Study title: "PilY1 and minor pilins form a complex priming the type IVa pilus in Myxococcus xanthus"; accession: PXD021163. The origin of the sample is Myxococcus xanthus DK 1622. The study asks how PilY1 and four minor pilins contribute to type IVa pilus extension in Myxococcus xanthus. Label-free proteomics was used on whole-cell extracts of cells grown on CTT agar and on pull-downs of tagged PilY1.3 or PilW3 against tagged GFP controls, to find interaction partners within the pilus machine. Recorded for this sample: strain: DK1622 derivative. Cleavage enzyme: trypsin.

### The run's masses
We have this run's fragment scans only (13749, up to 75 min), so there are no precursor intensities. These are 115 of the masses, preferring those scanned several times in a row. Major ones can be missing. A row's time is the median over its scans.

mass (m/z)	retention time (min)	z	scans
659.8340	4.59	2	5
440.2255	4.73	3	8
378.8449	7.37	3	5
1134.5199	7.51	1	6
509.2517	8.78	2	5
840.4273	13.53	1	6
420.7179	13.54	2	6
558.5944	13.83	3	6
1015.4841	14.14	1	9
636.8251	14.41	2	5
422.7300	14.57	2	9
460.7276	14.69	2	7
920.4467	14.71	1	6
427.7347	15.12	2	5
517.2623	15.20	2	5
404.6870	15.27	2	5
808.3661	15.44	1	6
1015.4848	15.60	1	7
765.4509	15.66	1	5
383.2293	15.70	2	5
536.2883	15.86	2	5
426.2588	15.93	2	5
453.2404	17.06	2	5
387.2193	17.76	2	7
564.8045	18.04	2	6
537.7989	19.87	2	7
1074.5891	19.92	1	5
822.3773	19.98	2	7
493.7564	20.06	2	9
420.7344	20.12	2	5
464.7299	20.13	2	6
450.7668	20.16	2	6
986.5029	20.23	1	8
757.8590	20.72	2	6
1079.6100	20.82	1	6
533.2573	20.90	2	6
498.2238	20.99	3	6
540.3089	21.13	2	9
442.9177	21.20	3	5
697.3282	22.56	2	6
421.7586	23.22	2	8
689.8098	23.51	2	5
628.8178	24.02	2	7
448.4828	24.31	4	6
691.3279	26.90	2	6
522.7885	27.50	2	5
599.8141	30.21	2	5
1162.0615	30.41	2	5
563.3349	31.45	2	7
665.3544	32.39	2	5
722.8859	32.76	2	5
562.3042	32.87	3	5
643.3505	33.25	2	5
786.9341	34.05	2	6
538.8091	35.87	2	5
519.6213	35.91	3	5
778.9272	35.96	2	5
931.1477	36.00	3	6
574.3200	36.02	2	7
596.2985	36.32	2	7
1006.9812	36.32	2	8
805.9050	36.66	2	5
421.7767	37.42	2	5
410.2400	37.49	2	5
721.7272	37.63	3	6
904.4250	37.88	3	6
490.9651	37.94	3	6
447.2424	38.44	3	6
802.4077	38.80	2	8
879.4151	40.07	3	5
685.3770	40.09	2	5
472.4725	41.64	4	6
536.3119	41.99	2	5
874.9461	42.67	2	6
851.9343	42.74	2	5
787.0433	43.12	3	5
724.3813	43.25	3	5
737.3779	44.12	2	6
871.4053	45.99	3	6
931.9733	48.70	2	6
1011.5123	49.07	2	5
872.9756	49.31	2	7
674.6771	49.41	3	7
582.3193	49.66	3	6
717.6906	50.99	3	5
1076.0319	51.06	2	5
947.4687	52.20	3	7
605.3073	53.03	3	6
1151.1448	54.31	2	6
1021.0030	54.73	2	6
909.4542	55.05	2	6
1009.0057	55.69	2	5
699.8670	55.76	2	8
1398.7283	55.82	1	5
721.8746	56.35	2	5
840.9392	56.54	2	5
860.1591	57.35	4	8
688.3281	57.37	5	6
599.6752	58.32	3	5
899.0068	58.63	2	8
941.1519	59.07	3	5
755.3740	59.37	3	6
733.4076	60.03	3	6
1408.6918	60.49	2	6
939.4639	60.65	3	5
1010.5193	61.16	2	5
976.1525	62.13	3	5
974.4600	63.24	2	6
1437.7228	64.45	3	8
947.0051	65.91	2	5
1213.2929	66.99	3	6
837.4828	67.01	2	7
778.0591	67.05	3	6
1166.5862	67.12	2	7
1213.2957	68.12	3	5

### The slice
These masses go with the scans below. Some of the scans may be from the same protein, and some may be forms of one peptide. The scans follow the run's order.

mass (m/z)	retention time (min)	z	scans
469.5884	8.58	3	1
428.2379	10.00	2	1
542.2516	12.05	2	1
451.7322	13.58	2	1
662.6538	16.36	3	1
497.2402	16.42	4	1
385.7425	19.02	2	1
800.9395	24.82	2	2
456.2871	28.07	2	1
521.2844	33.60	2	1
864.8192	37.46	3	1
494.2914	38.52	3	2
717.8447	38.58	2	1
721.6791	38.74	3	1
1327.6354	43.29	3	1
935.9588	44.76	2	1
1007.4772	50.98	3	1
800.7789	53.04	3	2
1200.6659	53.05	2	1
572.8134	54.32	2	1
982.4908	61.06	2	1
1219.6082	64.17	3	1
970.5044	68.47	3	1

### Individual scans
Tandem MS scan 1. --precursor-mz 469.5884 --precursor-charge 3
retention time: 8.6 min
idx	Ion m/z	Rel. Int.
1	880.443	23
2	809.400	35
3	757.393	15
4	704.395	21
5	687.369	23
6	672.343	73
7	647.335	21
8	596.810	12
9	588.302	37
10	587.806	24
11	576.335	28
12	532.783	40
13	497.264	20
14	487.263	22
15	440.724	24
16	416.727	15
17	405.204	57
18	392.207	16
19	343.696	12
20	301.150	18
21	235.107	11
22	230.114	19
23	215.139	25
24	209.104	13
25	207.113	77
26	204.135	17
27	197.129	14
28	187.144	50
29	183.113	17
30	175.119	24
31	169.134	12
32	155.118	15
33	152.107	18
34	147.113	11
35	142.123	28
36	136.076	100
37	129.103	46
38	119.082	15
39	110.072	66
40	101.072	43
First choice: LTQALAHGQGASPR
Assignment confidence: 0.99
Marked peaks: {"y1": 175.119, "y5": 487.263, "y7": 672.343, "y8": 809.400, "y8^2": 405.204, "y9": 880.443, "y9^2": 440.724, "y10^2": 497.264, "y11^2": 532.783, "y12^2": 596.810, "y13^2": 647.335, "b2": 215.139, "y4-NH3^2": 207.113, "y12-H2O^2": 587.806, "y12-NH3^2": 588.302, "b2-H2O": 197.129, "a2": 187.144, "internal AH": 209.104, "internal TQ": 230.114, "internal TQA": 301.150, "Q immonium": 101.072, "H immonium": 110.072}

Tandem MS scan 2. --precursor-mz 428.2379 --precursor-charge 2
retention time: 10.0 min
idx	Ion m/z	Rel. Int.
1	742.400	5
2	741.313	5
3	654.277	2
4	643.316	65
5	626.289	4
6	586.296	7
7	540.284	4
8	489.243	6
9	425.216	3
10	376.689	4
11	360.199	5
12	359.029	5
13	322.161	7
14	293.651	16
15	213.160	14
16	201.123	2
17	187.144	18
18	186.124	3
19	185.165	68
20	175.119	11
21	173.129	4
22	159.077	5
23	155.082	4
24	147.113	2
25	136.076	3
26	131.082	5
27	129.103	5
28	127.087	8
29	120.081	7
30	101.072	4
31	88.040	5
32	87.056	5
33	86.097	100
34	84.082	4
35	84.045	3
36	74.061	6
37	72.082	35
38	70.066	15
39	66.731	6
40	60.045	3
First choice: LVGPENAR
Assignment confidence: 0.99
Marked peaks: {"y1": 175.119, "y3": 360.199, "y4": 489.243, "y5": 586.296, "y5^2": 293.651, "y6": 643.316, "y6^2": 322.161, "b2": 213.160, "y6-NH3": 626.289, "a2": 185.165, "internal GP-CO": 127.087, "internal GP": 155.082, "P immonium": 70.066, "V immonium": 72.082, "E-H2O immonium": 84.045, "L/I immonium": 86.097, "N immonium": 87.056}

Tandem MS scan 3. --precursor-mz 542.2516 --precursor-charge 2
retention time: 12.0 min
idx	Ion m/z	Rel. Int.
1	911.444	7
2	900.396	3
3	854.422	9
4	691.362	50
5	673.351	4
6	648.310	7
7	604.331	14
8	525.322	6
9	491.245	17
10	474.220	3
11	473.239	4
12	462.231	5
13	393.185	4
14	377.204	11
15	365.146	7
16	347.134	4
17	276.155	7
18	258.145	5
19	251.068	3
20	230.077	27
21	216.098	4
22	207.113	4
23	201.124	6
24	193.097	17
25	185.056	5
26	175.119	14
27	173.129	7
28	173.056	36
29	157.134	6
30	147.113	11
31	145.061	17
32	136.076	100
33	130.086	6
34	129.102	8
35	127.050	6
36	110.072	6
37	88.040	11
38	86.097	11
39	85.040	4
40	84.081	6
First choice: DGGYSINTEK
Assignment confidence: 0.99
Marked peaks: {"y1": 147.113, "y2": 276.155, "y3": 377.204, "y4": 491.245, "y5": 604.331, "y6": 691.362, "y7": 854.422, "y8": 911.444, "b2": 173.056, "b3": 230.077, "y1-H2O": 129.102, "y1-NH3": 130.086, "y2-H2O": 258.145, "y4-H2O": 473.239, "y4-NH3": 474.220, "y6-H2O": 673.351, "a1": 88.040, "a2": 145.061, "internal SI-CO": 173.129, "internal SI": 201.124, "internal NT": 216.098, "internal GGYS": 365.146, "K-NH3 immonium": 84.081, "L/I immonium": 86.097, "Y immonium": 136.076}

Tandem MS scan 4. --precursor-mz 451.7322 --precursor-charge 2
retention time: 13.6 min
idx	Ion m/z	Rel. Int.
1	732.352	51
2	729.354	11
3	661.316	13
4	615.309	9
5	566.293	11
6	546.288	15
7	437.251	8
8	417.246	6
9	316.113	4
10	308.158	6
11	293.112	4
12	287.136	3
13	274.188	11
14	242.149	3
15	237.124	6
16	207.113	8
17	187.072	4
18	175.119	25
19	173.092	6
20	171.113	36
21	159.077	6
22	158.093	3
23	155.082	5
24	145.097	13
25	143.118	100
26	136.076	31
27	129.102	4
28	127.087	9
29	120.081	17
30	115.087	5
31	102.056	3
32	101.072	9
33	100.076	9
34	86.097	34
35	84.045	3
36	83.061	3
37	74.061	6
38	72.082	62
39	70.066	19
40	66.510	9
First choice: AVADELER
Assignment confidence: 0.99
Marked peaks: {"y1": 175.119, "y3": 417.246, "y4": 546.288, "y5": 661.316, "y6": 732.352, "b2": 171.113, "b3": 242.149, "y1-NH3": 158.093, "y2-NH3": 287.136, "a2": 143.118, "internal AD-CO": 159.077, "internal AD": 187.072, "internal ADE": 316.113, "V immonium": 72.082, "E-H2O immonium": 84.045, "L/I immonium": 86.097, "E immonium": 102.056}

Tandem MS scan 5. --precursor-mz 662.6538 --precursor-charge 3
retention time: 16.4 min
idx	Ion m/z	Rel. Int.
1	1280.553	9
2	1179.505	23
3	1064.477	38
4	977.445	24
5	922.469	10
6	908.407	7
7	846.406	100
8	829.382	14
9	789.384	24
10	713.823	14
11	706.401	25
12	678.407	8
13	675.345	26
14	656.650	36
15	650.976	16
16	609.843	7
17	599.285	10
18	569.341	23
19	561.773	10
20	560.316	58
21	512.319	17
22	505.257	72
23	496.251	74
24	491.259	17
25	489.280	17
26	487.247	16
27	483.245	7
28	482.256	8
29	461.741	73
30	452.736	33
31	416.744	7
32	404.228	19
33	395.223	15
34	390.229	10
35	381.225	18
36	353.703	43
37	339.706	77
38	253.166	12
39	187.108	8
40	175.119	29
First choice: IRIEGHTDSMGNDASNLR
Assignment confidence: 0.99
Marked peaks: {"y1": 175.119, "y4": 489.280, "y5": 560.316, "y6": 675.345, "y7": 789.384, "y8": 846.406, "y9": 977.445, "y10": 1064.477, "y11": 1179.505, "y12": 1280.553, "b4": 512.319, "b5": 569.341, "b6": 706.401, "b6^2": 353.703, "b7^2": 404.228, "b8": 922.469, "b8^2": 461.741, "b9^2": 505.257, "b11^2": 599.285, "b13^2": 713.823, "y8-NH3": 829.382, "b2-NH3": 253.166, "b7-H2O^2": 395.223, "b8-H2O^2": 452.736, "b9-H2O^2": 496.251, "b10-H2O^2": 561.773, "a6": 678.407, "precursor-H2O^3": 656.650}

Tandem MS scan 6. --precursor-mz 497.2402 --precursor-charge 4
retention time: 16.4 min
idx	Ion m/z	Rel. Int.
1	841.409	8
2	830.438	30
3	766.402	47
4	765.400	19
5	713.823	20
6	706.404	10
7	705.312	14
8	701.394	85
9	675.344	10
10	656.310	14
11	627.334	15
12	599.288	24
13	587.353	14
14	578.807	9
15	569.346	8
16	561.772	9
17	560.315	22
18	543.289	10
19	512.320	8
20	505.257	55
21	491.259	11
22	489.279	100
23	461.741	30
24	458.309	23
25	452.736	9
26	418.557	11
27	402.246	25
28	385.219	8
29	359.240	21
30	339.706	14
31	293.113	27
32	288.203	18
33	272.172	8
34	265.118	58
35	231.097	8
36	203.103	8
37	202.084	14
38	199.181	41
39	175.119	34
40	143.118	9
Same neutral mass as scan 5, at another charge and at about the same time. Shared peaks include that scan's b8^2, b9^2, b11^2, b13^2, y1, y4, y5 and y6.
First choice: IRIEGHTDSMGNDASNLR
Assignment confidence: 0.99
Marked peaks: {"y1": 175.119, "y2": 288.203, "y3": 402.246, "y4": 489.279, "y5": 560.315, "y6": 675.344, "b4": 512.320, "b5": 569.346, "b6": 706.404, "b8^2": 461.741, "b9^2": 505.257, "b11^2": 599.288, "b12^2": 656.310, "b13^2": 713.823, "y3-NH3": 385.219, "y5-NH3": 543.289, "b8-H2O^2": 452.736, "b10-H2O^2": 561.772, "b13-NH3^2": 705.312, "internal SN": 202.084}
Apparently also in the isolation window: YENEVALR, 2+, precursor 497.25. Ions: b2 293.113, y3 359.240, y4 458.309, y5 587.353, y6 701.394, y7 830.438

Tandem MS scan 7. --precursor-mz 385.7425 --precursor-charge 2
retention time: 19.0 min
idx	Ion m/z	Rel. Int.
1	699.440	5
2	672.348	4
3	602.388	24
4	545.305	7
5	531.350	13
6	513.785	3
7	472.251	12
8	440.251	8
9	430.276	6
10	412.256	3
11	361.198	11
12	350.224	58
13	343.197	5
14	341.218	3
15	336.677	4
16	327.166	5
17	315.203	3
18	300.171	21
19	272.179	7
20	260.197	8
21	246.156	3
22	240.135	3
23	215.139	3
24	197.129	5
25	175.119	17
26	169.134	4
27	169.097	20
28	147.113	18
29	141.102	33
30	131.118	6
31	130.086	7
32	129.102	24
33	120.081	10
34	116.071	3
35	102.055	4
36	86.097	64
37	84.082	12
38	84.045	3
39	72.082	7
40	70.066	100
First choice: APASALLK
Assignment confidence: 0.99
Marked peaks: {"y1": 147.113, "y2": 260.197, "y5": 531.350, "y6": 602.388, "y7": 699.440, "y7^2": 350.224, "b2": 169.097, "b3": 240.135, "b4": 327.166, "y1-H2O": 129.102, "y1-NH3": 130.086, "y7-H2O^2": 341.218, "a2": 141.102, "internal ASAL": 343.197, "internal PASAL": 440.251, "P immonium": 70.066, "K-NH3 immonium": 84.082, "L/I immonium": 86.097}

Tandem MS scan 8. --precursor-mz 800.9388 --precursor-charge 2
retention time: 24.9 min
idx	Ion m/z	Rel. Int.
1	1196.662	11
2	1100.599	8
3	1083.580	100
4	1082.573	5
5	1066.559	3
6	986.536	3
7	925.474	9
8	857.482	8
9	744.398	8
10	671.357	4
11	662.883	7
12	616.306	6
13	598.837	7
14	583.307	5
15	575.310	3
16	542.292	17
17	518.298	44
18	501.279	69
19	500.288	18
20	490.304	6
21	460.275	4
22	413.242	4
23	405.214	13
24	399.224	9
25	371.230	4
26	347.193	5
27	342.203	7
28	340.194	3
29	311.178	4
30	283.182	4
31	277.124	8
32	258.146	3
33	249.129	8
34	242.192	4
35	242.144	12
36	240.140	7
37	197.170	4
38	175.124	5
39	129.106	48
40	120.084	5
First choice: FEKLPELKDPTQR
Assignment confidence: 0.99
Marked peaks: {"y4": 501.279, "y5": 616.306, "y8": 986.536, "y9": 1083.580, "y9^2": 542.292, "y10": 1196.662, "y10^2": 598.837, "y11^2": 662.883, "b3": 405.214, "b4": 518.298, "b6": 744.398, "b7": 857.482, "b9": 1100.599, "y9-NH3": 1066.559, "b4-H2O": 500.288, "a4": 490.304, "internal EK": 258.146, "internal EKL": 371.230, "internal PELKD": 583.307}

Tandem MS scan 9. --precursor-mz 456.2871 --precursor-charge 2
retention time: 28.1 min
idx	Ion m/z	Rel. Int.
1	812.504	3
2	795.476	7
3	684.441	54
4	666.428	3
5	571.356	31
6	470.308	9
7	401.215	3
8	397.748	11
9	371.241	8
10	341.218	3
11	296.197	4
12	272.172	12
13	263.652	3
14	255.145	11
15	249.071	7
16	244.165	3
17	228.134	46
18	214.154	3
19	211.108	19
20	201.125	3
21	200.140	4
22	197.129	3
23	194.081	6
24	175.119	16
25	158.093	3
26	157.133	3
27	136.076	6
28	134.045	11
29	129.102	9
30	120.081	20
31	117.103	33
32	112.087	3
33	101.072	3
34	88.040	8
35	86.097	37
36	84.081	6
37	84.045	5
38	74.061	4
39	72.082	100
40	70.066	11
First choice: VQLTVVPR
Assignment confidence: 0.99
Marked peaks: {"y1": 175.119, "y2": 272.172, "y3": 371.241, "y4": 470.308, "y5": 571.356, "y6": 684.441, "y7": 812.504, "b2": 228.134, "b3": 341.218, "y1-NH3": 158.093, "y2-NH3": 255.145, "y6-H2O": 666.428, "y7-NH3": 795.476, "y7-H2O^2": 397.748, "b2-NH3": 211.108, "a2": 200.140, "internal VP": 197.129, "internal TV": 201.125, "internal VVP": 296.197, "P immonium": 70.066, "V immonium": 72.082, "T immonium": 74.061, "Q-NH3 immonium": 84.045, "L/I immonium": 86.097, "Q immonium": 101.072, "R-NH3 immonium": 112.087}

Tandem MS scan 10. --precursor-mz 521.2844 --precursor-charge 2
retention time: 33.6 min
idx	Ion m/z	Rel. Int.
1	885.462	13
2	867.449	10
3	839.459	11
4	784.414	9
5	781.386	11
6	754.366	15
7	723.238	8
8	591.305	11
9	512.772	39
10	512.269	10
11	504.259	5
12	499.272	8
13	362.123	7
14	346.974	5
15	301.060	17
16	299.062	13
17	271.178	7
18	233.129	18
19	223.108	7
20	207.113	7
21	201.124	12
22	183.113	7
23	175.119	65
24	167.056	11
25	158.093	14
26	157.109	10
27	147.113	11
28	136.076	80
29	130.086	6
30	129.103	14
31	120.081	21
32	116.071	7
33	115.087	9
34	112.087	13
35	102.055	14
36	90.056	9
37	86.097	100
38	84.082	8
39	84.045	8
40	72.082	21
First choice: RTWFYLR
Assignment confidence: 0.99
Marked peaks: {"y1": 175.119, "y5": 784.414, "y6": 885.462, "b4": 591.305, "b5": 754.366, "b6": 867.449, "y1-H2O": 157.109, "y1-NH3": 158.093, "y2-NH3": 271.178, "a6": 839.459, "precursor-NH3^2": 512.772, "L/I immonium": 86.097, "R-NH3 immonium": 112.087, "F immonium": 120.081, "Y immonium": 136.076}

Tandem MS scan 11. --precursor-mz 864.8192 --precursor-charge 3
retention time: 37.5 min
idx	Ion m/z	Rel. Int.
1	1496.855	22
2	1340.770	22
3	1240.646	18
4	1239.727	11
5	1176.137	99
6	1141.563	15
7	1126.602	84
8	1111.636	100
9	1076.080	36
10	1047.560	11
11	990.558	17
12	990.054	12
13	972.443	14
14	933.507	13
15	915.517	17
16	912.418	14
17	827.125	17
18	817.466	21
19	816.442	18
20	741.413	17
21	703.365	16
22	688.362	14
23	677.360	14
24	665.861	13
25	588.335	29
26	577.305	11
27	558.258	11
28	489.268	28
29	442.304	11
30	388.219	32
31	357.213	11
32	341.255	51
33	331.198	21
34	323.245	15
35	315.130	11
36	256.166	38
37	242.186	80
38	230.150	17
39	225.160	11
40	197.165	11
First choice: LKVTGDLTMHGVTKPVVLDVTGPSK
Assignment confidence: 0.99
Marked peaks: {"y3": 331.198, "y4": 388.219, "y5": 489.268, "y6": 588.335, "y7": 703.365, "y8": 816.442, "y9": 915.517, "y11": 1111.636, "y12": 1239.727, "y13": 1340.770, "y15": 1496.855, "y16^2": 817.466, "y18^2": 933.507, "y19^2": 990.054, "y20^2": 1047.560, "y21^2": 1076.080, "y22^2": 1126.602, "y23^2": 1176.137, "y24^3": 827.125, "b2": 242.186, "b3": 341.255, "b4": 442.304, "b11^2": 577.305, "b13^2": 677.360, "b14^2": 741.413, "b2-NH3": 225.160, "b3-H2O": 323.245, "internal TK": 230.150, "y19^2+i": 990.558}

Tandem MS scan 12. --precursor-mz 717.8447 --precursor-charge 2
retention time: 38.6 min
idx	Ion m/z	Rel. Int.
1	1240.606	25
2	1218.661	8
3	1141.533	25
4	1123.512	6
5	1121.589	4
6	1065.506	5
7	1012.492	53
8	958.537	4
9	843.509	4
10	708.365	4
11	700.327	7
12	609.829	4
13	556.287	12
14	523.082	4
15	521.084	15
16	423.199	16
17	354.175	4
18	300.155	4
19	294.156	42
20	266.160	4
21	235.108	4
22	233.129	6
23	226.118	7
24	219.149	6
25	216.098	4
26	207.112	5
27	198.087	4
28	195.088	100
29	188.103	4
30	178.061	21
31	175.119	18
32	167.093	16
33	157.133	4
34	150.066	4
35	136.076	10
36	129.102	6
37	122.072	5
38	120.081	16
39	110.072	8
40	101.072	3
First choice: GHVEPLMDFYAR
Assignment confidence: 0.90
Marked peaks: {"y1": 175.119, "y4": 556.287, "y8": 1012.492, "y9": 1141.533, "y10": 1240.606, "b2": 195.088, "b3": 294.156, "b4": 423.199, "a2": 167.093, "a3": 266.160, "internal YA-CO": 207.112, "internal YA": 235.108, "H immonium": 110.072, "F immonium": 120.081, "Y immonium": 136.076}

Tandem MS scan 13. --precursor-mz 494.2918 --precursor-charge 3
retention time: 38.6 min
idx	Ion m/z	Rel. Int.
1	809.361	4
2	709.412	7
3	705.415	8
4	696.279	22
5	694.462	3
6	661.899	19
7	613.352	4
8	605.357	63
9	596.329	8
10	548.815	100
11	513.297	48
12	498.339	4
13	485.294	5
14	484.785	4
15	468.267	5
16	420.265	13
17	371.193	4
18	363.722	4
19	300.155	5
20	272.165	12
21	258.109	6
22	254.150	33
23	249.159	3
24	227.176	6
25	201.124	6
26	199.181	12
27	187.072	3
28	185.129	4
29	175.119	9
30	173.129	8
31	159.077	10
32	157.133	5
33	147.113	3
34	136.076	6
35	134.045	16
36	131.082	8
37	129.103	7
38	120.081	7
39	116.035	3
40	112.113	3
First choice: ASLLAGELLQGRPR
Assignment confidence: 0.99
Marked peaks: {"y1": 175.119, "y4": 485.294, "y5": 613.352, "y6^2": 363.722, "y7^2": 420.265, "y8^2": 484.785, "y10^2": 548.815, "y12^2": 661.899, "y13^2": 705.415, "b2": 159.077, "b12^2": 605.357, "y4-NH3": 468.267, "y5-NH3": 596.329, "y6-NH3": 709.412, "b3-H2O": 254.150, "a2": 131.082, "internal LA-CO": 157.133, "internal SL-CO": 173.129, "internal LA": 185.129, "internal GE": 187.072, "internal LL-CO": 199.181, "internal SL": 201.124, "internal LL": 227.176, "internal AGE": 258.109, "internal GEL": 300.155, "internal LAGE": 371.193}

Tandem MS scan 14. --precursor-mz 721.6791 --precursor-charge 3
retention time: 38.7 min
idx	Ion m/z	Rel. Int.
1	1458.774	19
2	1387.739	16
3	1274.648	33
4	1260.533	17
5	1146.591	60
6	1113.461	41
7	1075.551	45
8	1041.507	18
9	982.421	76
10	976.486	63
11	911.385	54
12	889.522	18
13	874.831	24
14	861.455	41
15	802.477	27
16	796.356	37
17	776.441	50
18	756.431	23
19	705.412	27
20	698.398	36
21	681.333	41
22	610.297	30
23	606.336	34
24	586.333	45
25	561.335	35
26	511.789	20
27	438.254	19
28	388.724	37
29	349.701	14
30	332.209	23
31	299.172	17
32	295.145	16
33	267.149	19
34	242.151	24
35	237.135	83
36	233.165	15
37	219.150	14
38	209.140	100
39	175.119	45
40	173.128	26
First choice: KADDKVVFFMADDATNYGR
Assignment confidence: 0.99
Marked peaks: {"y1": 175.119, "y5": 610.297, "y6": 681.333, "y7": 796.356, "y8": 911.385, "y9": 982.421, "y10": 1113.461, "y11": 1260.533, "b7": 756.431}
Apparently also in the isolation window: HVLQGAVALQAVDYHSSLVR, 3+, precursor 721.73. Ions: b2 237.135, y5 561.335, b6 606.336, y6 698.398, b8 776.441, y7 861.455, b9 889.522, y8 976.486, y9 1075.551, y10 1146.591, y11 1274.648, y12 1387.739, y13 1458.774

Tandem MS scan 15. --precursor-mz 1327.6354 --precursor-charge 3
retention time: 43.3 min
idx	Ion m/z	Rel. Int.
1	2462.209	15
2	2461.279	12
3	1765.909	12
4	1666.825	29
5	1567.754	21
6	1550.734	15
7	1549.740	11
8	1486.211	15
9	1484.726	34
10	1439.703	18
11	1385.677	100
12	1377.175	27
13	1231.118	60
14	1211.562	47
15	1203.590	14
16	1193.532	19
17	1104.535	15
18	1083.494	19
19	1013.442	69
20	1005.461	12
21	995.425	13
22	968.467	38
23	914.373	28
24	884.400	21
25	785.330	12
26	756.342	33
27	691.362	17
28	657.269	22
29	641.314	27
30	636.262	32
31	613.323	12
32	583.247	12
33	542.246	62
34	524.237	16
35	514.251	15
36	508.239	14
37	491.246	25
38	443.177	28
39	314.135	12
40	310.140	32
First choice: VPDTEVDQEPTPPDPNDQQLVVQLDKDGGYSINTEK
Assignment confidence: 0.90
Marked peaks: {"y4": 491.246, "y6": 691.362, "y9": 968.467, "y10": 1083.494, "y13": 1439.703, "y14": 1567.754, "y15": 1666.825, "y16": 1765.909, "y22^2": 1231.118, "y25^2": 1385.677, "y27^2": 1484.726, "b5": 542.246, "b6": 641.314, "b7": 756.342, "b8": 884.400, "b9": 1013.442, "y14-H2O": 1549.740, "y14-NH3": 1550.734, "y25-NH3^2": 1377.175, "b5-H2O": 524.237, "b9-H2O": 995.425, "b11-H2O": 1193.532, "a5": 514.251, "a6": 613.323, "internal PPD": 310.140, "internal PDT": 314.135, "internal PDTE": 443.177, "internal PTPPD": 508.239, "internal PNDQQ": 583.247, "internal PPDPND": 636.262, "internal PDTEVD": 657.269}

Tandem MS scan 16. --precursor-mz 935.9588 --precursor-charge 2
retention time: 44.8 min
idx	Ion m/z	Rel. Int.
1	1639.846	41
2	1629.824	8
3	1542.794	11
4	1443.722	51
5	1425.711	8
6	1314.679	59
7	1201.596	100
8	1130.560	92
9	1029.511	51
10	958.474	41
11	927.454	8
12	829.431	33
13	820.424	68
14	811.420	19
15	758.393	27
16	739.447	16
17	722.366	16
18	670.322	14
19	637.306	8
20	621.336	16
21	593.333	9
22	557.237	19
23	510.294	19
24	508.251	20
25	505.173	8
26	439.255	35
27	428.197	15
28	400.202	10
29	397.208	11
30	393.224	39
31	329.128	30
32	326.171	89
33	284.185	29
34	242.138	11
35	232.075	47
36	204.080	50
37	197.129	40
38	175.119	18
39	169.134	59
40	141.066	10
First choice: C[+57.0215]APVELATAEAHLDFAR
Assignment confidence: 0.99
Marked peaks: {"y1": 175.119, "y3": 393.224, "y4": 508.251, "y5": 621.336, "y6": 758.393, "y7": 829.431, "y8": 958.474, "y9": 1029.511, "y10": 1130.560, "y11": 1201.596, "y12": 1314.679, "y13": 1443.722, "y13^2": 722.366, "y14": 1542.794, "y15": 1639.846, "y15^2": 820.424, "b2": 232.075, "b3": 329.128, "b4": 428.197, "b5": 557.237, "b6": 670.322, "y7-H2O": 811.420, "y13-H2O": 1425.711, "a2": 204.080, "a4": 400.202, "precursor-NH3^2": 927.454, "internal PV-CO": 169.134, "internal PV": 197.129, "internal PVE": 326.171, "internal APVE": 397.208, "internal PVEL": 439.255, "internal PVELA": 510.294}

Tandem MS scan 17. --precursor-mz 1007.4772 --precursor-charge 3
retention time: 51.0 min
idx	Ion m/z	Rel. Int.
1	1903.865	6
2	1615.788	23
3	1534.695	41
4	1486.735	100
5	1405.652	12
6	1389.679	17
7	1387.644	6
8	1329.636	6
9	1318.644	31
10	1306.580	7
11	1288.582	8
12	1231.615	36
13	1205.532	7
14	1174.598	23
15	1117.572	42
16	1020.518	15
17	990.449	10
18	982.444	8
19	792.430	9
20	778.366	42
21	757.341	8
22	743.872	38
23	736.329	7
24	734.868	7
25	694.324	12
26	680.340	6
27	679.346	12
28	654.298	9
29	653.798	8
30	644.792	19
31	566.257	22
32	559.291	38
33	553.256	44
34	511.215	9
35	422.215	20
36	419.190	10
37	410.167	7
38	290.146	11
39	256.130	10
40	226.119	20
First choice: AGHGVMPQPDGSATVEPASGGPPMLLFEDR
Assignment confidence: 0.99
Marked peaks: {"y2": 290.146, "y3": 419.190, "y4": 566.257, "y5": 679.346, "y6": 792.430, "y8": 1020.518, "y9": 1117.572, "y9^2": 559.291, "y10": 1174.598, "y11": 1231.615, "y12": 1318.644, "y13": 1389.679, "y14": 1486.735, "y14^2": 743.872, "y15": 1615.788, "b5": 422.215, "b6": 553.256, "b8": 778.366, "b10": 990.449, "b13": 1205.532, "b14": 1306.580, "b14^2": 653.798, "b15": 1405.652, "b16": 1534.695, "b21": 1903.865, "y14-H2O^2": 734.868, "b14-H2O": 1288.582, "b14-H2O^2": 644.792, "b15-H2O": 1387.644, "b15-H2O^2": 694.324, "internal PQ": 226.119, "internal PAS": 256.130, "b14^2+i": 654.298}

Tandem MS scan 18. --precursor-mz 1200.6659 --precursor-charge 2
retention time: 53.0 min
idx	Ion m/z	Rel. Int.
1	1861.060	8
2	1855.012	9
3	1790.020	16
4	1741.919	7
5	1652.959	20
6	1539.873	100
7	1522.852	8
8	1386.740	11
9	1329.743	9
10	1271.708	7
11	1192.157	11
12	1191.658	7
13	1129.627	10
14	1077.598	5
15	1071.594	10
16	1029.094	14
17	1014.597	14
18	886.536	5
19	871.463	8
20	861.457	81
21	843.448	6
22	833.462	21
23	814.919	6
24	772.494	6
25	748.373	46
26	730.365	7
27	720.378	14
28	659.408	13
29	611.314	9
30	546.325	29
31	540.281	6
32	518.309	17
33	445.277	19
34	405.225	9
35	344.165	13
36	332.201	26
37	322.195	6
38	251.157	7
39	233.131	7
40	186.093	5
First choice: SAGQPVAHLPITVDQNLLTLGQK
Assignment confidence: 0.99
Marked peaks: {"y4": 445.277, "y5": 546.325, "y6": 659.408, "y7": 772.494, "y8": 886.536, "y9": 1014.597, "y10": 1129.627, "y12": 1329.743, "y14": 1539.873, "y15": 1652.959, "y16": 1790.020, "y17": 1861.060, "y19^2": 1029.094, "b6": 540.281, "b7": 611.314, "b8": 748.373, "b9": 861.457, "b11": 1071.594, "b13": 1271.708, "b14": 1386.740, "b16^2": 814.919, "b17": 1741.919, "b17^2": 871.463, "b18": 1855.012, "y14-NH3": 1522.852, "b8-H2O": 730.365, "b9-H2O": 843.448, "a8": 720.378, "a9": 833.462, "precursor-H2O^2": 1191.658, "precursor-NH3^2": 1192.157, "internal PVAH": 405.225, "internal PVAHL": 518.309}

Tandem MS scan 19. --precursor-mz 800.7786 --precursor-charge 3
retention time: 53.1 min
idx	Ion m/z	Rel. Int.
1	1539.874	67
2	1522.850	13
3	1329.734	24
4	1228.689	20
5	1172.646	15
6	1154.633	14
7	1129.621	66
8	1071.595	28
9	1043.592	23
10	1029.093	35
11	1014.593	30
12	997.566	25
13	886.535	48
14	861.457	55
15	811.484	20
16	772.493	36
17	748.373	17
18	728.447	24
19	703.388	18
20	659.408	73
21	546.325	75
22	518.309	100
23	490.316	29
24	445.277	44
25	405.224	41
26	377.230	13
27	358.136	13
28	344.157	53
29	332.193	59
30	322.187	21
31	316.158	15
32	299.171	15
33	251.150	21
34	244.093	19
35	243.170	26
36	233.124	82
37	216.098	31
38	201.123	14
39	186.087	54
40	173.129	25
The same neutral mass as scan 18, at another charge and at about the same time. Recurring here: scan 18's y6, y7, y8, y9, y10, y12, y14 and y19^2.
First choice: SAGQPVAHLPITVDQNLLTLGQK
Assignment confidence: 0.99
Marked peaks: {"y3": 332.193, "y4": 445.277, "y5": 546.325, "y6": 659.408, "y7": 772.493, "y8": 886.535, "y9": 1014.593, "y10": 1129.621, "y11": 1228.689, "y12": 1329.734, "y14": 1539.874, "y19^2": 1029.093, "b3": 216.098, "b4": 344.157, "b8": 748.373, "b9": 861.457, "b11": 1071.595, "b12": 1172.646, "y9-NH3": 997.566, "y14-NH3": 1522.850, "b12-H2O": 1154.633, "internal TV-CO": 173.129, "internal GQ": 186.087, "internal TV": 201.123, "internal DQ": 244.093, "internal HL": 251.150, "internal LGQ": 299.171, "internal AHL": 322.187, "internal DQN": 358.136, "internal PVAH": 405.224, "internal PVAHL": 518.309}

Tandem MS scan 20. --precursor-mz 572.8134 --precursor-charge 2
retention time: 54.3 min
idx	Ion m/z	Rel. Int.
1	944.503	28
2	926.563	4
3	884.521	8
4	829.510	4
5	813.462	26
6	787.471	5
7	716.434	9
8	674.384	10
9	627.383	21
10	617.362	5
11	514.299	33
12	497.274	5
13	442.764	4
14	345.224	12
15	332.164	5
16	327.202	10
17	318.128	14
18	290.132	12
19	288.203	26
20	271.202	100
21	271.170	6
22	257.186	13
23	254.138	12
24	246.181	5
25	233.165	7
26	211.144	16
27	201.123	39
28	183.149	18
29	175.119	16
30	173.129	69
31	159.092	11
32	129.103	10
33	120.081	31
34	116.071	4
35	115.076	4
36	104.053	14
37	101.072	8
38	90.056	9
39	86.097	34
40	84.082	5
First choice: TVMWLPELR
Assignment confidence: 0.99
Marked peaks: {"y1": 175.119, "y2": 288.203, "y4": 514.299, "y5": 627.383, "y6": 813.462, "y7": 944.503, "b2": 201.123, "b3": 332.164, "y4-NH3": 497.274, "a2": 173.129, "internal LP-CO": 183.149, "internal LP": 211.144, "internal MW-CO": 290.132, "internal MW": 318.128, "L/I immonium": 86.097, "M immonium": 104.053, "W immonium": 159.092}

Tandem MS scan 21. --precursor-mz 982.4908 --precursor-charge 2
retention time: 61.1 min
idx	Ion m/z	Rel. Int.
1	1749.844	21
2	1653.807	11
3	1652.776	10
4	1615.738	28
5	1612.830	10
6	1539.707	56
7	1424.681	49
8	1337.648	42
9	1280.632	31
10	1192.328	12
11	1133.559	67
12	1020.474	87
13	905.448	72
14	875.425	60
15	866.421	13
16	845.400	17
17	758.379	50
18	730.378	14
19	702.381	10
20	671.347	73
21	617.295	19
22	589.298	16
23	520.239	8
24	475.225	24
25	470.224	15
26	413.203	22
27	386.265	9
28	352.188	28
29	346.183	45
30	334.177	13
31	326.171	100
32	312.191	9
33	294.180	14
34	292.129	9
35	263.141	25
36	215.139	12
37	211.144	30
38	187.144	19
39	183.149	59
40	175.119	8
First choice: ITPLDSGFLDFSPVEGGGR
Assignment confidence: 0.99
Marked peaks: {"y1": 175.119, "y4": 346.183, "y5": 475.225, "y7": 671.347, "y8": 758.379, "y9": 905.448, "y10": 1020.474, "y11": 1133.559, "y12": 1280.632, "y13": 1337.648, "y14": 1424.681, "y15": 1539.707, "y16": 1652.776, "y17": 1749.844, "y17^2": 875.425, "b2": 215.139, "b3": 312.191, "y17-H2O^2": 866.421, "b3-H2O": 294.180, "a2": 187.144, "internal PL-CO": 183.149, "internal PL": 211.144, "internal SGF": 292.129, "internal PLD": 326.171, "internal PLDS": 413.203, "internal PLDSG": 470.224, "internal PLDSGF": 617.295}

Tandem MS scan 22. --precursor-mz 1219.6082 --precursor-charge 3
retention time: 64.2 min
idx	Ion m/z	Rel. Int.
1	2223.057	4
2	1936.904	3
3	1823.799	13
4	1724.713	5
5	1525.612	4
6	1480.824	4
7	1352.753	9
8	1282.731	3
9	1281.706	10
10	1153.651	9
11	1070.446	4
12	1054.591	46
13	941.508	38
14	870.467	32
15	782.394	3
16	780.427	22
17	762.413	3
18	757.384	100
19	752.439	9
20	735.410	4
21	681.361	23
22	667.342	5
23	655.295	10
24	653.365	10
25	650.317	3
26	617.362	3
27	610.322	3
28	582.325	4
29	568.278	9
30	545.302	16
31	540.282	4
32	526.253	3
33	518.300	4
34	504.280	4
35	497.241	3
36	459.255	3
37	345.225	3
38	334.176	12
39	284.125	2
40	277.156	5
First choice: GYLYLAVPEGLEEPDEGESQQAQVLAIPDAEVAR
Assignment confidence: 0.90
Marked peaks: {"y3": 345.225, "y5": 545.302, "y7": 757.384, "y8": 870.467, "y9": 941.508, "y10": 1054.591, "y11": 1153.651, "y12": 1281.706, "y13": 1352.753, "y14": 1480.824, "b3": 334.176, "b4": 497.241, "b5": 610.322, "b6": 681.361, "b7": 780.427, "b7-H2O": 762.413, "a5": 582.325, "a6": 653.365, "a7": 752.439, "internal YL": 277.156, "internal PEG": 284.125, "internal PEGLE": 526.253, "internal PEGLEE": 655.295}

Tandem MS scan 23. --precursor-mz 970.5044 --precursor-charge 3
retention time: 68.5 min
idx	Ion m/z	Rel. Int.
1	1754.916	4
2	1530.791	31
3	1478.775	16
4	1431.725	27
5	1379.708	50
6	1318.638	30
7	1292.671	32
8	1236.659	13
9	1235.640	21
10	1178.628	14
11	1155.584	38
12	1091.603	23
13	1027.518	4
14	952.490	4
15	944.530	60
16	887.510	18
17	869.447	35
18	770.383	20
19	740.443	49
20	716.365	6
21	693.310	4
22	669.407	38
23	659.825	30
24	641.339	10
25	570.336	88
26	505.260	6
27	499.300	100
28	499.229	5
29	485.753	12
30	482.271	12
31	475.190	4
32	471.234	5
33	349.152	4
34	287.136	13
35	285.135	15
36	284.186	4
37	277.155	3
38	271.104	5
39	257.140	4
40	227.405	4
First choice: HFSVGLEVTGQYLVSGGSFGFAVAPNIR
Assignment confidence: 0.99
Marked peaks: {"y4": 499.300, "y5": 570.336, "y6": 669.407, "y7": 740.443, "y8": 887.510, "y9": 944.530, "y10": 1091.603, "y11": 1178.628, "y12": 1235.640, "y13": 1292.671, "y14": 1379.708, "y15": 1478.775, "y17": 1754.916, "b2": 285.135, "b4": 471.234, "b6": 641.339, "b7": 770.383, "b8": 869.447, "b9^2": 485.753, "b10": 1027.518, "b11": 1155.584, "b12": 1318.638, "b12^2": 659.825, "b13": 1431.725, "b13^2": 716.365, "b14": 1530.791, "y4-NH3": 482.271, "y5-NH3^2": 277.155, "b9-H2O": 952.490, "b10-H2O^2": 505.260, "a2": 257.140, "internal TGQ": 287.136, "internal GQY": 349.152}

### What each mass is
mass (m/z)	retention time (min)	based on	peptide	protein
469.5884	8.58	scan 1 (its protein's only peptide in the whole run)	LTQALAHGQGASPR	Polyketide synthase type I (Q1D4F0) (rests on one peptide)
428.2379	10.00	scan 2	LVGPENAR	Lipoprotein (Q1D991)
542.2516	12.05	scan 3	DGGYSINTEK	Biopolymer transport protein, ExbD/TolR family (Q1DCC0)
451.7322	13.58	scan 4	AVADELER	Lipoprotein (Q1D991)
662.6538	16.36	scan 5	IRIEGHTDSMGNDASNLR	OmpA domain protein (Q1D1X6)
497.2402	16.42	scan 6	IRIEGHTDSMGNDASNLR	OmpA domain protein (Q1D1X6)
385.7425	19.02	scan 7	APASALLK	Lipoprotein (Q1D991)
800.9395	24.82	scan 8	FEKLPELKDPTQR	Cytochrome c family protein (Q1CZF6)
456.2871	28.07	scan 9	VQLTVVPR	Lipoprotein (Q1D991)
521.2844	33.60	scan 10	RTWFYLR	Adventurous gliding motility protein CglE (Q1D2U9)
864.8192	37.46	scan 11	LKVTGDLTMHGVTKPVVLDVTGPSK	YceI-like family protein (Q1D009)
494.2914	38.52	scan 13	ASLLAGELLQGRPR	Lipoprotein (Q1D991)
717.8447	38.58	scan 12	GHVEPLMDFYAR	Lipoprotein (Q1D991)
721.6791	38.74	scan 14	KADDKVVFFMADDATNYGR	Biopolymer transport protein, ExbD/TolR family (Q1DCC0)
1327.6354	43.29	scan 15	VPDTEVDQEPTPPDPNDQQLVVQLDKDGGYSINTEK	Biopolymer transport protein, ExbD/TolR family (Q1DCC0)
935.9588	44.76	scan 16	C[+57.0215]APVELATAEAHLDFAR	OmpA domain protein (Q1D1X6)
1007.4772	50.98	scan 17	AGHGVMPQPDGSATVEPASGGPPMLLFEDR	Lipoprotein (Q1D991)
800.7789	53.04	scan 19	SAGQPVAHLPITVDQNLLTLGQK	Cytochrome c family protein (Q1CZF6)
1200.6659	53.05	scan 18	SAGQPVAHLPITVDQNLLTLGQK	Cytochrome c family protein (Q1CZF6)
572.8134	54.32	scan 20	TVMWLPELR	Lipoprotein (Q1D991)
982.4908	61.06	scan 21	ITPLDSGFLDFSPVEGGGR	Lipoprotein (Q1D991)
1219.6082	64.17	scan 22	GYLYLAVPEGLEEPDEGESQQAQVLAIPDAEVAR	Lipoprotein (Q1D991)
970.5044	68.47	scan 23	HFSVGLEVTGQYLVSGGSFGFAVAPNIR	Adventurous gliding motility protein CglE (Q1D2U9)

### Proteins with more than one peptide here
- Scans 2, 4, 7, 9, 12, 13, 17, 20, 21 and 22: 10 peptides of Lipoprotein (MXAN_2563, Q1D991). These scans cover residues 100-107, 119-147, 203-274, 355-362, 502-515 and 577-595 of its 610 residues.
- Scans 3, 14 and 15: 3 peptides of Biopolymer transport protein, ExbD/TolR family (MXAN_1446, Q1DCC0). These scans cover residues 51-86 and 104-122 of its 166 residues.
- Scans 5, 6 and 16: 2 peptides of OmpA domain protein (MXAN_5194, Q1D1X6). These scans cover residues 53-69 and 404-421 of its 476 residues.
- Scans 8, 18 and 19: 2 peptides of Cytochrome c family protein (MXAN_6082, Q1CZF6). These scans cover residues 60-72 and 80-102 of its 197 residues.
- Scans 10 and 23: 2 peptides of Adventurous gliding motility protein CglE (MXAN_4866, Q1D2U9). These scans cover residues 138-144 and 179-206 of its 209 residues.